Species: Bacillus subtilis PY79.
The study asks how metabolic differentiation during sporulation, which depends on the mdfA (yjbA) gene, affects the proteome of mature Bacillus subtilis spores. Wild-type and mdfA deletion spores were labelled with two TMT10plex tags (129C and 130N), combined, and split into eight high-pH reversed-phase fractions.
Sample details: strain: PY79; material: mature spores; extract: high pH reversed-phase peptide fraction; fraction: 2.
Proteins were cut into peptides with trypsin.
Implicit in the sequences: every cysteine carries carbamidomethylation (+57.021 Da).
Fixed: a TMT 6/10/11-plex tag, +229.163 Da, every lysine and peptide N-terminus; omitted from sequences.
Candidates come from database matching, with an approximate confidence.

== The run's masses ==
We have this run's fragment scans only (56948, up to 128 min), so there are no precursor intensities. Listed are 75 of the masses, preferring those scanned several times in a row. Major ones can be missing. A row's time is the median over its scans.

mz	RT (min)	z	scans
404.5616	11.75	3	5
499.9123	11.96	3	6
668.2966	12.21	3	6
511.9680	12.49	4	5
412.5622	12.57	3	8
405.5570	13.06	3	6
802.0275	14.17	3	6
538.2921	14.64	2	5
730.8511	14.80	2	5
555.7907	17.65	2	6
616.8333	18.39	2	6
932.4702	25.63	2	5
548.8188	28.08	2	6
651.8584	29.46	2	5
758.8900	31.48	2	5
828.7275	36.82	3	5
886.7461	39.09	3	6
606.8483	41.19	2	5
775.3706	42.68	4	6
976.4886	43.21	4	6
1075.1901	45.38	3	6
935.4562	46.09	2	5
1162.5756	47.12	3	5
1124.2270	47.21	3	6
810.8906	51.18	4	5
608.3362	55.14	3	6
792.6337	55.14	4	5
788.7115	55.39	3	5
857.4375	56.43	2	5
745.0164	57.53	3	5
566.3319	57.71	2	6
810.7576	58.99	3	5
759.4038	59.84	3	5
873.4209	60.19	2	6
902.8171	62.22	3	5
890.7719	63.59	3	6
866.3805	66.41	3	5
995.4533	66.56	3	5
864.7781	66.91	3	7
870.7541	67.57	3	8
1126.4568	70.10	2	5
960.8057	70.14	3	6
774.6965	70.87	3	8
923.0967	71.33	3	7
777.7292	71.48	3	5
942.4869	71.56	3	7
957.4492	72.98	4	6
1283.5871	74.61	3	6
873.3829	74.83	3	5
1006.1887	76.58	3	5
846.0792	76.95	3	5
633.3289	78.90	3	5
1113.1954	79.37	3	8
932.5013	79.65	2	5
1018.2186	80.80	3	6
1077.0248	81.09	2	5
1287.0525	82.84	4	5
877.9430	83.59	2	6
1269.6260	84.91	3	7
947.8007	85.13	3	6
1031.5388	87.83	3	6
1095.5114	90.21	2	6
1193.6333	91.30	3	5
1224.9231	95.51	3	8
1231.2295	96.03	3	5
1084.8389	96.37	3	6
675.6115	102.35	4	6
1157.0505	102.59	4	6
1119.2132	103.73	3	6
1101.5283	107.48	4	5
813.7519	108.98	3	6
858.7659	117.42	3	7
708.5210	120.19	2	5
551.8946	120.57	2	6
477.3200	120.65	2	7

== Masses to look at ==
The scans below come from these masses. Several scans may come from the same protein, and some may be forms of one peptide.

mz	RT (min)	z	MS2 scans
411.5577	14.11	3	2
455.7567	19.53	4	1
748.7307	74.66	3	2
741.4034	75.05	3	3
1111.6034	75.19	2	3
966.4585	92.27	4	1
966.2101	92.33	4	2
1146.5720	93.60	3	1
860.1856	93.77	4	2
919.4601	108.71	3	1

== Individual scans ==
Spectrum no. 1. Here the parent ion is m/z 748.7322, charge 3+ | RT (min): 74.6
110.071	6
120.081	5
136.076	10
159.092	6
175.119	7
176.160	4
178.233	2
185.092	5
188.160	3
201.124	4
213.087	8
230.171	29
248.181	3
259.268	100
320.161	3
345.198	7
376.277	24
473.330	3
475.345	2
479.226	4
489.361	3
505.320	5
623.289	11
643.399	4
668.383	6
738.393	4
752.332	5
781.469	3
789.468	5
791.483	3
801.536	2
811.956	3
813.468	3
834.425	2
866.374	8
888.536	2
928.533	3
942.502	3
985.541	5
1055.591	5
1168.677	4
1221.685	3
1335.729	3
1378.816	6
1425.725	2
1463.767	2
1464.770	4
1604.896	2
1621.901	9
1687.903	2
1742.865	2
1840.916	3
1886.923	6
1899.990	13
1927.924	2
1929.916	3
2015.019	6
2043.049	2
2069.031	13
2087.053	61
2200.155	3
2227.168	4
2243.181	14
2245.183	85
ID: DYDENPLIIESGTGIK, carrying a sodium ion in place of a proton (+21.982 Da) at an undetermined site
Confidence: 90%
Source protein: L-Lysine--8-amino-7-oxononanoate transaminase (bioK, P53555)
Assigned peaks: y_1 at 376.28, y_2 at 489.36, y_6 at 791.48, y_7 at 942.50, y_8 at 1055.59, y_9 at 1168.68, y_11 at 1378.82, y_13 at 1621.90, y_15 at 1899.99, b_1 at 345.20, b_3 at 623.29, b_4 at 752.33, b_5 at 866.37, Y immonium at 136.08, whole tag at 230.17

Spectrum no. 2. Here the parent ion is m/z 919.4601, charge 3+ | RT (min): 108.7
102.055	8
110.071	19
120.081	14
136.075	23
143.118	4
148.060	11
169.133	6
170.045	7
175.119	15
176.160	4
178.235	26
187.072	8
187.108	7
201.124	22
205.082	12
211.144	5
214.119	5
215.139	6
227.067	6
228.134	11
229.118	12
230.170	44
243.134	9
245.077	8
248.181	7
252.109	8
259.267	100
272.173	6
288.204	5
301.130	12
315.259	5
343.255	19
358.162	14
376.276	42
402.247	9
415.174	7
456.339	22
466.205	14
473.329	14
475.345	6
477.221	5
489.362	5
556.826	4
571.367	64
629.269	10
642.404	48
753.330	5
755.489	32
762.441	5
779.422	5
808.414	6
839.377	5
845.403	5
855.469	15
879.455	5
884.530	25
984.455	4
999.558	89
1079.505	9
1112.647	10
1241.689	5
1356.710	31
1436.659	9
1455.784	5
ID: LIDALEDLEDVQQVYHNVDLGE
Confidence: 90%
Source protein: Probable transcriptional regulatory protein YeeI (yeeI, O31509)
Assigned peaks: y_1 at 148.06, y_2 at 205.08, b_1 at 343.26, b_2 at 456.34, b_3 at 571.37, b_4 at 642.40, b_5 at 755.49, b_6 at 884.53, b_7 at 999.56, b_8 at 1112.65, b_9 at 1241.69, b_10 at 1356.71, b_11 at 1455.78, y_2-H2O at 187.07, a_1 at 315.26, int(ID-CO) at 201.12, int(NV) at 214.12, int(LE-CO) at 215.14, int(ED-H2O) at 227.07, int(VQ) at 228.13, int(ID) at 229.12, int(LE) at 243.13, int(ED) at 245.08, int(HN) at 252.11, int(YH) at 301.13, int(LED) at 358.16, int(YHN) at 415.17, int(HNVD) at 466.21, E immonium at 102.06, H immonium at 110.07, Y immonium at 136.08, whole tag at 230.17

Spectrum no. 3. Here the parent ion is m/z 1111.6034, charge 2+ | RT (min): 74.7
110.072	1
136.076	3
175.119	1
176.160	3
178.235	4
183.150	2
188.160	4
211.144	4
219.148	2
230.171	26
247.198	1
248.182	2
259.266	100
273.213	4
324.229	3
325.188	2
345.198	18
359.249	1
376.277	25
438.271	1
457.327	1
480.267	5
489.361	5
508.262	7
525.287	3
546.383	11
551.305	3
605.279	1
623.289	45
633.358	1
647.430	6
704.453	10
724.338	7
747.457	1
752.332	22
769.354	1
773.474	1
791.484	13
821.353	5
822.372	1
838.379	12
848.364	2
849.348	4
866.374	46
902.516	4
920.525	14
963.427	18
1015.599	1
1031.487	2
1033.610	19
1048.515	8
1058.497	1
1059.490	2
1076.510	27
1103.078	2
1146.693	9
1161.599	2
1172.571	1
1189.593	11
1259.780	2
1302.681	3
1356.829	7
Relative to scan 1, the neutral mass is about 21.98 Da lighter. Shared peaks include scan 1's b_1, b_3, b_4, b_5, y_1, y_2 and y_6. Shifted by that mass: scan 1's y_7 to 920.53, y_8 to 1033.61, y_9 to 1146.69, y_11 to 1356.83.
ID: DYDENPLIIESGTGIK
Confidence: 99%
Source protein: L-Lysine--8-amino-7-oxononanoate transaminase (bioK, P53555)
Assigned peaks: y_1 at 376.28, y_2 at 489.36, y_3 at 546.38, y_4 at 647.43, y_5 at 704.45, y_6 at 791.48, y_7 at 920.53, y_8 at 1033.61, y_9 at 1146.69, y_10 at 1259.78, y_11 at 1356.83, b_1 at 345.20, b_2 at 508.26, b_3 at 623.29, b_4 at 752.33, b_5 at 866.37, b_6 at 963.43, b_7 at 1076.51, b_8 at 1189.59, b_9 at 1302.68, y_1-NH3 at 359.25, y_6-H2O at 773.47, y_7-H2O at 902.52, y_8-H2O at 1015.60, b_3-H2O at 605.28, b_5-H2O at 848.36, b_5-NH3 at 849.35, b_7-H2O at 1058.50, b_7-NH3 at 1059.49, b_8-NH3 at 1172.57, a_2 at 480.27, a_4 at 724.34, a_5 at 838.38, a_7 at 1048.52, a_8 at 1161.60, int(PL-CO) at 183.15, int(PL) at 211.14, int(PLI) at 324.23, int(NPL) at 325.19, int(NPLI) at 438.27, Y immonium at 136.08, whole tag at 230.17

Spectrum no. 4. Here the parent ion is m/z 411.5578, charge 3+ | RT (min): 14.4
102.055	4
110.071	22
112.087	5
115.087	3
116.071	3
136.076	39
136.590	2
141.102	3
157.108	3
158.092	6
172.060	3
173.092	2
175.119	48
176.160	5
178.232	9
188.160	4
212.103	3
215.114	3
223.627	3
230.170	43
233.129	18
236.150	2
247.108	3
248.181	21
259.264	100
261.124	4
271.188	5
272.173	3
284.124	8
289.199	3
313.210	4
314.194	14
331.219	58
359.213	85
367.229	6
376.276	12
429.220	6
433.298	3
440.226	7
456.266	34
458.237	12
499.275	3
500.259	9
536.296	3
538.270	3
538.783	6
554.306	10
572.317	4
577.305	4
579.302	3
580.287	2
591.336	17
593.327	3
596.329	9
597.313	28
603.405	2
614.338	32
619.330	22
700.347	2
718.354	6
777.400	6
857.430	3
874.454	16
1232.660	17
ID: EPYPADRR
Confidence: 99%
Source protein: L-Lysine--8-amino-7-oxononanoate transaminase (bioK, P53555)
Assigned peaks: y_1 at 175.12, y_2 at 331.22, y_3^2+ at 223.63, y_5 at 614.34, y_6 at 777.40, y_7 at 874.45, b_1 at 359.21, b_2 at 456.27, b_3 at 619.33, y_1-H2O at 157.11, y_1-NH3 at 158.09, y_2-H2O at 313.21, y_2-NH3 at 314.19, y_3-NH3 at 429.22, y_3-NH3^2+ at 215.11, y_4-H2O at 499.28, y_4-NH3 at 500.26, y_5-H2O at 596.33, y_5-NH3 at 597.31, y_7-NH3 at 857.43, a_3 at 591.34, precursor at 1232.66, int(PY-CO) at 233.13, int(PY) at 261.12, int(PAD) at 284.12, int(PADR) at 440.23, int(PYPADR) at 700.35, E immonium at 102.06, R-NH3 immonium at 112.09, Y immonium at 136.08, whole tag at 230.17

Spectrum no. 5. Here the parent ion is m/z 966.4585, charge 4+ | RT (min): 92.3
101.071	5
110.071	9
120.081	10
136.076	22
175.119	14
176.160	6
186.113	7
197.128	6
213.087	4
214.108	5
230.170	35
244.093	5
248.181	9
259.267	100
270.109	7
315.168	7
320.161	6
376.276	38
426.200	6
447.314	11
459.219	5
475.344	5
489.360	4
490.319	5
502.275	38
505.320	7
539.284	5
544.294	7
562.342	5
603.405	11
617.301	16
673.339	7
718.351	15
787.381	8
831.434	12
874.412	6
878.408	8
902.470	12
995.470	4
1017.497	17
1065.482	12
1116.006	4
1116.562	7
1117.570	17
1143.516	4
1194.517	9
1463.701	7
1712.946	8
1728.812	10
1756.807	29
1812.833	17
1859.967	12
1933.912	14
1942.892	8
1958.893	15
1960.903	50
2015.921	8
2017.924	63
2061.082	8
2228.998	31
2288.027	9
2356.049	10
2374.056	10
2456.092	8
ID: GGAEENYDELRYEGFGPNGSM[Oxidation]IIVDALTN[Deamidated]NVNR selected as M+2
Confidence: 85%
Source protein: Probable transcriptional regulatory protein YeeI (yeeI, O31509)
Assigned peaks: y_1 at 175.12, y_4 at 502.28, y_5 at 617.30, y_6 at 718.35, y_7 at 831.43, y_8 at 902.47, y_9 at 1017.50, y_10 at 1116.56, b_4 at 544.29, b_5 at 673.34, b_6 at 787.38, b_9 at 1194.52, b_11 at 1463.70, b_13^2+ at 878.41, b_14 at 1812.83, F immonium at 120.08, Y immonium at 136.08, whole tag at 230.17, y_10 isotope at 1117.57

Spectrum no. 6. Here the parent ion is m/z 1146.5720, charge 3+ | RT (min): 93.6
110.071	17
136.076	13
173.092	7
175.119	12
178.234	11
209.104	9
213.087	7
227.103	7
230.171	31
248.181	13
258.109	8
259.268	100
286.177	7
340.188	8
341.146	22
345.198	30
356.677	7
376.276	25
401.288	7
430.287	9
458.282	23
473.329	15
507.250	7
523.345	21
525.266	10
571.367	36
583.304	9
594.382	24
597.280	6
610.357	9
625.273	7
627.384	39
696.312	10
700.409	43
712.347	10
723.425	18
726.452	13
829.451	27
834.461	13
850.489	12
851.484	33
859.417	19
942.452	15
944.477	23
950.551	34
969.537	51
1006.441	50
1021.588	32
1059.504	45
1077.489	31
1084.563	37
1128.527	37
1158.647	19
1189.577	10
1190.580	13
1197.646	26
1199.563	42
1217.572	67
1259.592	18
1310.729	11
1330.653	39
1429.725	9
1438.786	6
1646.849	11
ID: DILEEDDSAIVYAEPDQFHAVQEAFK
Confidence: 99%
Source protein: Probable transcriptional regulatory protein YeeI (yeeI, O31509)
Assigned peaks: y_1 at 376.28, y_2 at 523.35, y_3 at 594.38, y_4 at 723.43, y_5 at 851.48, y_6 at 950.55, y_7 at 1021.59, y_8 at 1158.65, b_1 at 345.20, b_2 at 458.28, b_3 at 571.37, b_4 at 700.41, b_5 at 829.45, b_6 at 944.48, b_7 at 1059.50, b_9 at 1217.57, b_10 at 1330.65, b_11 at 1429.73, y_5-NH3 at 834.46, b_8-H2O at 1128.53, b_9-H2O at 1199.56, a_2 at 430.29, a_9 at 1189.58, int(HA) at 209.10, int(PD) at 213.09, int(EP) at 227.10, int(QE) at 258.11, int(PDQ) at 341.15, int(PDQFH) at 625.27, int(PDQFHA) at 696.31, H immonium at 110.07, Y immonium at 136.08, whole tag at 230.17, a_9 isotope at 1190.58

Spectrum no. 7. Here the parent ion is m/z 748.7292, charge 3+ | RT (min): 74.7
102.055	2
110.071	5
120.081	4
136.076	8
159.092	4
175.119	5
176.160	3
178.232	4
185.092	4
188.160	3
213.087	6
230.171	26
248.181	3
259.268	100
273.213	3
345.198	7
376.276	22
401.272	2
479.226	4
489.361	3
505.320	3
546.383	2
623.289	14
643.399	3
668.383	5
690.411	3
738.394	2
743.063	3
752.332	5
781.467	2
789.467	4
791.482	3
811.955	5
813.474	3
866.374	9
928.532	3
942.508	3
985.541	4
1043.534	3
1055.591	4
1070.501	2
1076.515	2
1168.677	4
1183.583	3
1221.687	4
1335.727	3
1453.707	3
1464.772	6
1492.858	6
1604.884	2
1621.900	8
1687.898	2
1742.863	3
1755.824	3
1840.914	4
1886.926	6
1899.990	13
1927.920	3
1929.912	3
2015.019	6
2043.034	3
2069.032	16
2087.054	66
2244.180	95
Same precursor as scan 1 and at about the same time. Shared peaks include that scan's y_1, y_2, y_6, y_7, y_8, y_9, y_13 and y_15.
ID: DYDENPLIIESGTGIK + a sodium ion in place of a proton (+21.982 Da) (site open)
Confidence: 90%
Source protein: L-Lysine--8-amino-7-oxononanoate transaminase (bioK, P53555)
Assigned peaks: y_1 at 376.28, y_2 at 489.36, y_3 at 546.38, y_6 at 791.48, y_7 at 942.51, y_8 at 1055.59, y_9 at 1168.68, y_12 at 1492.86, y_13 at 1621.90, y_15 at 1899.99, b_1 at 345.20, b_3 at 623.29, b_4 at 752.33, b_5 at 866.37, b_7 at 1076.52, b_10 at 1453.71, b_14 at 1755.82, y_13-NH3 at 1604.88, precursor-NH3^3+ at 743.06, precursor at 2244.18, E immonium at 102.06, Y immonium at 136.08, whole tag at 230.17

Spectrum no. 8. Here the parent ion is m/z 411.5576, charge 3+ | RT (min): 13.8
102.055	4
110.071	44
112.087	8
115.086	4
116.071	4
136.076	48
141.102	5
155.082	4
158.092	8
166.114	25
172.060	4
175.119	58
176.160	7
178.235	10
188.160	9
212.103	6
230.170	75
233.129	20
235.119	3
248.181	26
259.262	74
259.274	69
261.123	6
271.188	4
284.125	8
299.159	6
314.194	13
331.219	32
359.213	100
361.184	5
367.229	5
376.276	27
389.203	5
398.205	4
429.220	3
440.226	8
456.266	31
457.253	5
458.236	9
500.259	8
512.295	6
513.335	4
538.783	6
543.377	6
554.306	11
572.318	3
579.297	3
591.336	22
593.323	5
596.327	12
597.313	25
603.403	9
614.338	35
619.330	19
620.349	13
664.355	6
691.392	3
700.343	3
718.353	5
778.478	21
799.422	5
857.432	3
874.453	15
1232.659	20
The same precursor as scan 4. Shared peaks include that scan's b_1, b_2, b_3, y_1, y_2, y_5 and y_7.
ID: EPYPADRR
Confidence: 99%
Source protein: L-Lysine--8-amino-7-oxononanoate transaminase (bioK, P53555)
Assigned peaks: y_1 at 175.12, y_2 at 331.22, y_2^2+ at 166.11, y_5 at 614.34, y_6^2+ at 389.20, y_7 at 874.45, b_1 at 359.21, b_2 at 456.27, b_3 at 619.33, y_1-NH3 at 158.09, y_2-NH3 at 314.19, y_3-NH3 at 429.22, y_4-NH3 at 500.26, y_5-H2O at 596.33, y_5-NH3 at 597.31, y_5-NH3^2+ at 299.16, y_7-NH3 at 857.43, a_3 at 591.34, precursor at 1232.66, int(PY-CO) at 233.13, int(PY) at 261.12, int(PAD) at 284.13, int(PADR) at 440.23, int(PYPADR) at 700.34, E immonium at 102.06, R-NH3 immonium at 112.09, Y immonium at 136.08, whole tag at 230.17

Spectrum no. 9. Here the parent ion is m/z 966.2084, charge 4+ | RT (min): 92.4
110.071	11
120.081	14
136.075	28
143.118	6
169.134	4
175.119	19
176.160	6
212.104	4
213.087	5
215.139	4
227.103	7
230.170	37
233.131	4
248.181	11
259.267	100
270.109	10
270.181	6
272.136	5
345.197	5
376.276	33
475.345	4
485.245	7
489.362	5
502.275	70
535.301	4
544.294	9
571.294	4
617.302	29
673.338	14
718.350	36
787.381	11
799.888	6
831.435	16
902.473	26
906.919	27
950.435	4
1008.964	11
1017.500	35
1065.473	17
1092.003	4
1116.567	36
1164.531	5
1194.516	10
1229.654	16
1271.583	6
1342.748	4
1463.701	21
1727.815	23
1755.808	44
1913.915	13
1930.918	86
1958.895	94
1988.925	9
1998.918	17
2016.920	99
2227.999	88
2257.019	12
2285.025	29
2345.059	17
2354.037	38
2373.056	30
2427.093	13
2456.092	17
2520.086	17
ID: GGAEENYDELRYEGFGPN[Deamidated]GSM[Oxidation]IIVDALTN[Deamidated]NVNR
Confidence: 80%
Runners-up: GGAEENYDELRYEGFGPNGSM[Oxidation]IIVDALTN[Deamidated]NVNR selected as M+1 (5%)
Deamidation and a 13C precursor both add about 1 Da.
Source protein: Probable transcriptional regulatory protein YeeI (yeeI, O31509)
Assigned peaks (top candidate): y_1 at 175.12, y_4 at 502.28, y_5 at 617.30, y_6 at 718.35, y_7 at 831.44, y_8 at 902.47, y_9 at 1017.50, y_10 at 1116.57, y_11 at 1229.65, y_12 at 1342.75, b_4 at 544.29, b_5 at 673.34, b_6 at 787.38, b_8 at 1065.47, b_9 at 1194.52, b_11 at 1463.70, b_13 at 1755.81, b_14^2+ at 906.92, b_16 at 2016.92, b_16^2+ at 1008.96, b_20 at 2373.06, b_21 at 2520.09, y_2-NH3 at 272.14, y_4-NH3 at 485.25, b_16-H2O at 1998.92, b_21-CH4SO at 2456.09, a_13 at 1727.82, a_16 at 1988.93, a_20 at 2345.06, int(PN[Deamidated]) at 213.09, int(LT) at 215.14, int(GPN[Deamidated]) at 270.11, F immonium at 120.08, Y immonium at 136.08, whole tag at 230.17

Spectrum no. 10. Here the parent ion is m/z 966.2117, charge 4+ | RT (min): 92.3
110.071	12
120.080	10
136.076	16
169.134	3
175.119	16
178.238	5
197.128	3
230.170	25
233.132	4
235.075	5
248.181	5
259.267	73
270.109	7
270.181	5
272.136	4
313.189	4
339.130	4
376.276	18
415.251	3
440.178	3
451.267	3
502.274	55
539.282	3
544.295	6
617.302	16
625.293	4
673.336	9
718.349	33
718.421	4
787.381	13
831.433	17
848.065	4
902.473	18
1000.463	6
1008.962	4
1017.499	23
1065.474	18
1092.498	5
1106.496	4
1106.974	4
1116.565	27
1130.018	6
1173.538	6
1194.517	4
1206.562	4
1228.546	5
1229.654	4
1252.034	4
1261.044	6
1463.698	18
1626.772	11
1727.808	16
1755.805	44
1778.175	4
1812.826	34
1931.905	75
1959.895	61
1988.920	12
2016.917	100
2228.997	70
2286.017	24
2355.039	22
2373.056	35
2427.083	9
ID: GGAEENYDELRYEGFGPNGSM[Oxidation]IIVDALTN[Deamidated]NVNR selected as M+1
Confidence: 55%
Runners-up: GGAEENYDELRYEGFGPN[Deamidated]GSM[Oxidation]IIVDALTN[Deamidated]NVNR (30%)
Deamidation and a 13C precursor both add about 1 Da.
Source protein: Probable transcriptional regulatory protein YeeI (yeeI, O31509)
Assigned peaks (top candidate): y_1 at 175.12, y_4 at 502.27, y_5 at 617.30, y_6 at 718.35, y_7 at 831.43, y_8 at 902.47, y_9 at 1017.50, y_10 at 1116.57, y_11 at 1229.65, b_3 at 415.25, b_4 at 544.30, b_5 at 673.34, b_6 at 787.38, b_8 at 1065.47, b_9 at 1194.52, b_11 at 1463.70, b_12 at 1626.77, b_13 at 1755.81, b_14 at 1812.83, b_15 at 1959.90, b_16 at 2016.92, b_16^2+ at 1008.96, y_2-NH3 at 272.14, y_9-NH3 at 1000.46, b_20-NH3 at 2355.04, a_13 at 1727.81, a_15 at 1931.91, a_16 at 1988.92, int(SM[Oxidation]) at 235.08, F immonium at 120.08, Y immonium at 136.08, whole tag at 230.17

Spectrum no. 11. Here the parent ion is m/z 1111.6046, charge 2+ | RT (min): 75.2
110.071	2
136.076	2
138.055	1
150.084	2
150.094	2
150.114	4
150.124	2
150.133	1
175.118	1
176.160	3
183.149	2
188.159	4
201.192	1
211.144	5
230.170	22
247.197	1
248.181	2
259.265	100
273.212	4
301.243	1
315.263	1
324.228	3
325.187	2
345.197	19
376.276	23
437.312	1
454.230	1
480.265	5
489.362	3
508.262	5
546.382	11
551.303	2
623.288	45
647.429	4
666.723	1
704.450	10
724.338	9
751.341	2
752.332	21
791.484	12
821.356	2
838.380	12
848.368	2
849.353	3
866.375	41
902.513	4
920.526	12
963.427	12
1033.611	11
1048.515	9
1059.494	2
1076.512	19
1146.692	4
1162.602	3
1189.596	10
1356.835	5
Same precursor as scan 3. Recurring here: scan 3's y_3, y_4, y_5, y_6, y_7, y_8, y_9 and y_11.
ID: DYDENPLIIESGTGIK
Confidence: 99%
Source protein: L-Lysine--8-amino-7-oxononanoate transaminase (bioK, P53555)
Assigned peaks: y_1 at 376.28, y_2 at 489.36, y_3 at 546.38, y_4 at 647.43, y_5 at 704.45, y_6 at 791.48, y_7 at 920.53, y_8 at 1033.61, y_9 at 1146.69, y_11 at 1356.84, b_1 at 345.20, b_2 at 508.26, b_3 at 623.29, b_4 at 752.33, b_5 at 866.38, b_6 at 963.43, b_7 at 1076.51, b_8 at 1189.60, y_7-H2O at 902.51, b_5-H2O at 848.37, b_5-NH3 at 849.35, b_7-NH3 at 1059.49, a_2 at 480.27, a_4 at 724.34, a_5 at 838.38, a_7 at 1048.52, int(PL-CO) at 183.15, int(PL) at 211.14, int(PLI) at 324.23, int(NPL) at 325.19, int(PLII) at 437.31, int(ENPL) at 454.23, Y immonium at 136.08, whole tag at 230.17

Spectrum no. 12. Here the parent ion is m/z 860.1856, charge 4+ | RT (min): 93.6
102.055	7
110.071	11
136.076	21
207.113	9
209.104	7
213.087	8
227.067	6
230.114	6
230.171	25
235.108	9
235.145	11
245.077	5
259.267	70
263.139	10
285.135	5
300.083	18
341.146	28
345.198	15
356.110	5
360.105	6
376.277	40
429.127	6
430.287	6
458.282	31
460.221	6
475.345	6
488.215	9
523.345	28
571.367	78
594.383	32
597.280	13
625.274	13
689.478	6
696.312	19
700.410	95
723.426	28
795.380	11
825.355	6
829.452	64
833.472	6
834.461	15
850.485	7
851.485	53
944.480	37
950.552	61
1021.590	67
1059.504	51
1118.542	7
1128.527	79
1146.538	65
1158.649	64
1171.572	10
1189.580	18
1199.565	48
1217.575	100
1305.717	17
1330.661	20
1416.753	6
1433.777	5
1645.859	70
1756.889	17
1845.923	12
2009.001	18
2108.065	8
Same neutral mass as scan 6, at another charge and at about the same time. The peaks in common include that scan's y_1, y_2, y_3, y_4, y_5, y_6, y_7 and y_8.
ID: DILEEDDSAIVYAEPDQFHAVQEAFK
Confidence: 99%
Source protein: Probable transcriptional regulatory protein YeeI (yeeI, O31509)
Assigned peaks: y_1 at 376.28, y_2 at 523.35, y_3 at 594.38, y_4 at 723.43, y_5 at 851.49, y_6 at 950.55, y_7 at 1021.59, y_8 at 1158.65, y_9 at 1305.72, y_10 at 1433.78, y_12 at 1645.86, y_14 at 1845.92, y_15 at 2009.00, y_16 at 2108.07, b_1 at 345.20, b_2 at 458.28, b_3 at 571.37, b_4 at 700.41, b_5 at 829.45, b_6 at 944.48, b_7 at 1059.50, b_8 at 1146.54, b_9 at 1217.58, b_10 at 1330.66, y_5-H2O at 833.47, y_5-NH3 at 834.46, y_10-NH3 at 1416.75, y_13-H2O at 1756.89, b_8-H2O at 1128.53, b_9-H2O at 1199.57, a_2 at 430.29, a_8 at 1118.54, a_9 at 1189.58, int(YA-CO) at 207.11, int(HA) at 209.10, int(PD) at 213.09, int(ED-H2O) at 227.07, int(YA) at 235.11, int(VY-CO) at 235.15, int(ED) at 245.08, int(VY) at 263.14, int(FH) at 285.14, int(PDQ) at 341.15, int(EDD) at 360.11, int(PDQF) at 488.22, int(PDQFH) at 625.27, int(PDQFHA) at 696.31, E immonium at 102.06, H immonium at 110.07, Y immonium at 136.08, whole tag at 230.17

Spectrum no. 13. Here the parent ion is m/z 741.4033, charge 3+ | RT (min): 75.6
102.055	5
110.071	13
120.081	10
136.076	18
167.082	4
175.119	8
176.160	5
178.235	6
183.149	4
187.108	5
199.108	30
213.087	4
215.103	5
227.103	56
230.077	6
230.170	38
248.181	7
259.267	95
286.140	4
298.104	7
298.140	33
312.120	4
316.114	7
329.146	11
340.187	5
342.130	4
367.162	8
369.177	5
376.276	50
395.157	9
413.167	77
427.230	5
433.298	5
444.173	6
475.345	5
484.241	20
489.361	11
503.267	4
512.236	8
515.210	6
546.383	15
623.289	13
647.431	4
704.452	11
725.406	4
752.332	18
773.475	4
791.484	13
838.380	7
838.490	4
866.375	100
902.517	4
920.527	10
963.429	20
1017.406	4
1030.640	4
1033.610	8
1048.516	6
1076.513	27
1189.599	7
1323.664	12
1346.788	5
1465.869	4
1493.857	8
Same neutral mass as scan 3, in a different charge state. The peaks in common include scan 3's y_1, y_2, y_3, y_4, y_5, y_6, y_7 and y_8.
ID: DYDENPLIIESGTGIK
Confidence: 99%
Source protein: L-Lysine--8-amino-7-oxononanoate transaminase (bioK, P53555)
Assigned peaks: y_1 at 376.28, y_2 at 489.36, y_3 at 546.38, y_4 at 647.43, y_5 at 704.45, y_6 at 791.48, y_7 at 920.53, y_8 at 1033.61, b_3 at 623.29, b_4 at 752.33, b_5 at 866.38, b_6 at 963.43, b_7 at 1076.51, b_8 at 1189.60, y_6-H2O at 773.48, y_7-H2O at 902.52, a_5 at 838.38, a_7 at 1048.52, E immonium at 102.06, Y immonium at 136.08, whole tag at 230.17

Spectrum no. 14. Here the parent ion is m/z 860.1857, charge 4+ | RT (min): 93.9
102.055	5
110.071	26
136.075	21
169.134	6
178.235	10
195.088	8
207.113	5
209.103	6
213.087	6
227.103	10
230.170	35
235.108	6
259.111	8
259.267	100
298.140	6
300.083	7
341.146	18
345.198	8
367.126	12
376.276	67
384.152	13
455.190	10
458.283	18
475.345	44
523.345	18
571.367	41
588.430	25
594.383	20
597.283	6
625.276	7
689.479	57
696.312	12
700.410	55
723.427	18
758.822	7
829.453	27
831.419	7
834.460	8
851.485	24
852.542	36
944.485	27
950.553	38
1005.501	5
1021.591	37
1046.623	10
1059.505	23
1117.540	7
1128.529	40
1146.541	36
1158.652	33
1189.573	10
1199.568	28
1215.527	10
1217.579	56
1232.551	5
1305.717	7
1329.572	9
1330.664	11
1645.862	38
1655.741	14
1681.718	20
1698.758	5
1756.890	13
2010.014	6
Same precursor as scan 12 and at about the same time. Recurring here: that scan's y_3, y_4, y_5, y_6, y_7, y_8, y_9 and y_12.
ID: DILEEDDSAIVYAEPDQFHAVQEAFK
Confidence: 99%
Source protein: Probable transcriptional regulatory protein YeeI (yeeI, O31509)
Assigned peaks: y_1 at 376.28, y_2 at 523.35, y_3 at 594.38, y_4 at 723.43, y_5 at 851.49, y_6 at 950.55, y_7 at 1021.59, y_8 at 1158.65, y_9 at 1305.72, y_12 at 1645.86, b_1 at 345.20, b_2 at 458.28, b_3 at 571.37, b_4 at 700.41, b_5 at 829.45, b_6 at 944.49, b_7 at 1059.51, b_8 at 1146.54, b_9 at 1217.58, b_10 at 1330.66, y_5-NH3 at 834.46, y_13-H2O at 1756.89, b_8-H2O at 1128.53, b_9-H2O at 1199.57, int(YA-CO) at 207.11, int(HA) at 209.10, int(PD) at 213.09, int(EP) at 227.10, int(YA) at 235.11, int(AEP) at 298.14, int(PDQ) at 341.15, int(PDQFH) at 625.28, int(PDQFHA) at 696.31, E immonium at 102.06, H immonium at 110.07, Y immonium at 136.08, whole tag at 230.17

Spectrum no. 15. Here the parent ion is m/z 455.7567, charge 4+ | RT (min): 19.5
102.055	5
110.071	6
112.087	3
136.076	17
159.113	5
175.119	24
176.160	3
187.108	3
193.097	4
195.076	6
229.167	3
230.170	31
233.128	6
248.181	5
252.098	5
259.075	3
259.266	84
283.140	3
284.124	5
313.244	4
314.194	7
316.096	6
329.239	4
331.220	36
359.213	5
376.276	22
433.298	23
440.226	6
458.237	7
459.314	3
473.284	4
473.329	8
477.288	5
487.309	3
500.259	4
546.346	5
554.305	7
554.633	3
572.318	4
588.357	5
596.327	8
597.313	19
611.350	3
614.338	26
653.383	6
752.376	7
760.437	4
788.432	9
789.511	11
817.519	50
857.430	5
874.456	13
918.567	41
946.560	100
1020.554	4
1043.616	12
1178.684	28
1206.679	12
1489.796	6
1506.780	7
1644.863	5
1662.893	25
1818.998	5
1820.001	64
Compared with scan 4, this peptide measures about 587.35 Da heavier. Shared peaks include scan 4's b_1, y_1, y_2, y_5 and y_7. Moved by the same mass: that scan's b_2 to 1043.62 (b_5 here), b_3 to 1206.68 (b_6 here).
ID: ETKEPYPADRR
Confidence: 99%
Source protein: L-Lysine--8-amino-7-oxononanoate transaminase (bioK, P53555)
Assigned peaks: y_1 at 175.12, y_2 at 331.22, y_5 at 614.34, y_7 at 874.46, b_1 at 359.21, b_3 at 817.52, b_4 at 946.56, b_5 at 1043.62, b_6 at 1206.68, b_9 at 1489.80, y_2-NH3 at 314.19, y_4-NH3 at 500.26, y_5-H2O at 596.33, y_5-NH3 at 597.31, y_7-NH3 at 857.43, a_4 at 918.57, a_6 at 1178.68, precursor at 1820.00, int(PAD) at 284.12, int(PADR) at 440.23, int(TK) at 459.31, int(KE) at 487.31, int(TKE) at 588.36, E immonium at 102.06, R-NH3 immonium at 112.09, Y immonium at 136.08, whole tag at 230.17

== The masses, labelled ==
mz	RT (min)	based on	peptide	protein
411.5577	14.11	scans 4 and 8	EPYPADRR	bioK
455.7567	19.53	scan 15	ETKEPYPADRR	bioK
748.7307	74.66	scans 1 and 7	DYDENPLIIESGTGIK with a sodium ion in place of a proton (+21.982 Da); the site is not settled	bioK
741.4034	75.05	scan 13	DYDENPLIIESGTGIK	bioK
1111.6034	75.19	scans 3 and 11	DYDENPLIIESGTGIK	bioK
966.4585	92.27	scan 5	GGAEENYDELRYEGFGPNGSM[Oxidation]IIVDALTN[Deamidated]NVNR selected as M+2	yeeI
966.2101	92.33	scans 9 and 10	GGAEENYDELRYEGFGPN[Deamidated]GSM[Oxidation]IIVDALTN[Deamidated]NVNR (uncertain)	yeeI
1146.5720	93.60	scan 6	DILEEDDSAIVYAEPDQFHAVQEAFK	yeeI
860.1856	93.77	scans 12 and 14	DILEEDDSAIVYAEPDQFHAVQEAFK	yeeI
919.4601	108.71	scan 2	LIDALEDLEDVQQVYHNVDLGE	yeeI

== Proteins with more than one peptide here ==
- Scans 1, 3, 4, 7, 8, 11, 13 and 15: 3 peptides of L-Lysine--8-amino-7-oxononanoate transaminase (bioK, P53555). These scans cover residues 22-37 and 383-393 of its 448 residues.
- Scans 2, 5, 6, 9, 10, 12 and 14: 3 peptides of Probable transcriptional regulatory protein YeeI (yeeI, O31509). These scans cover residues 73-105, 160-185 and 218-239 of its 239 residues.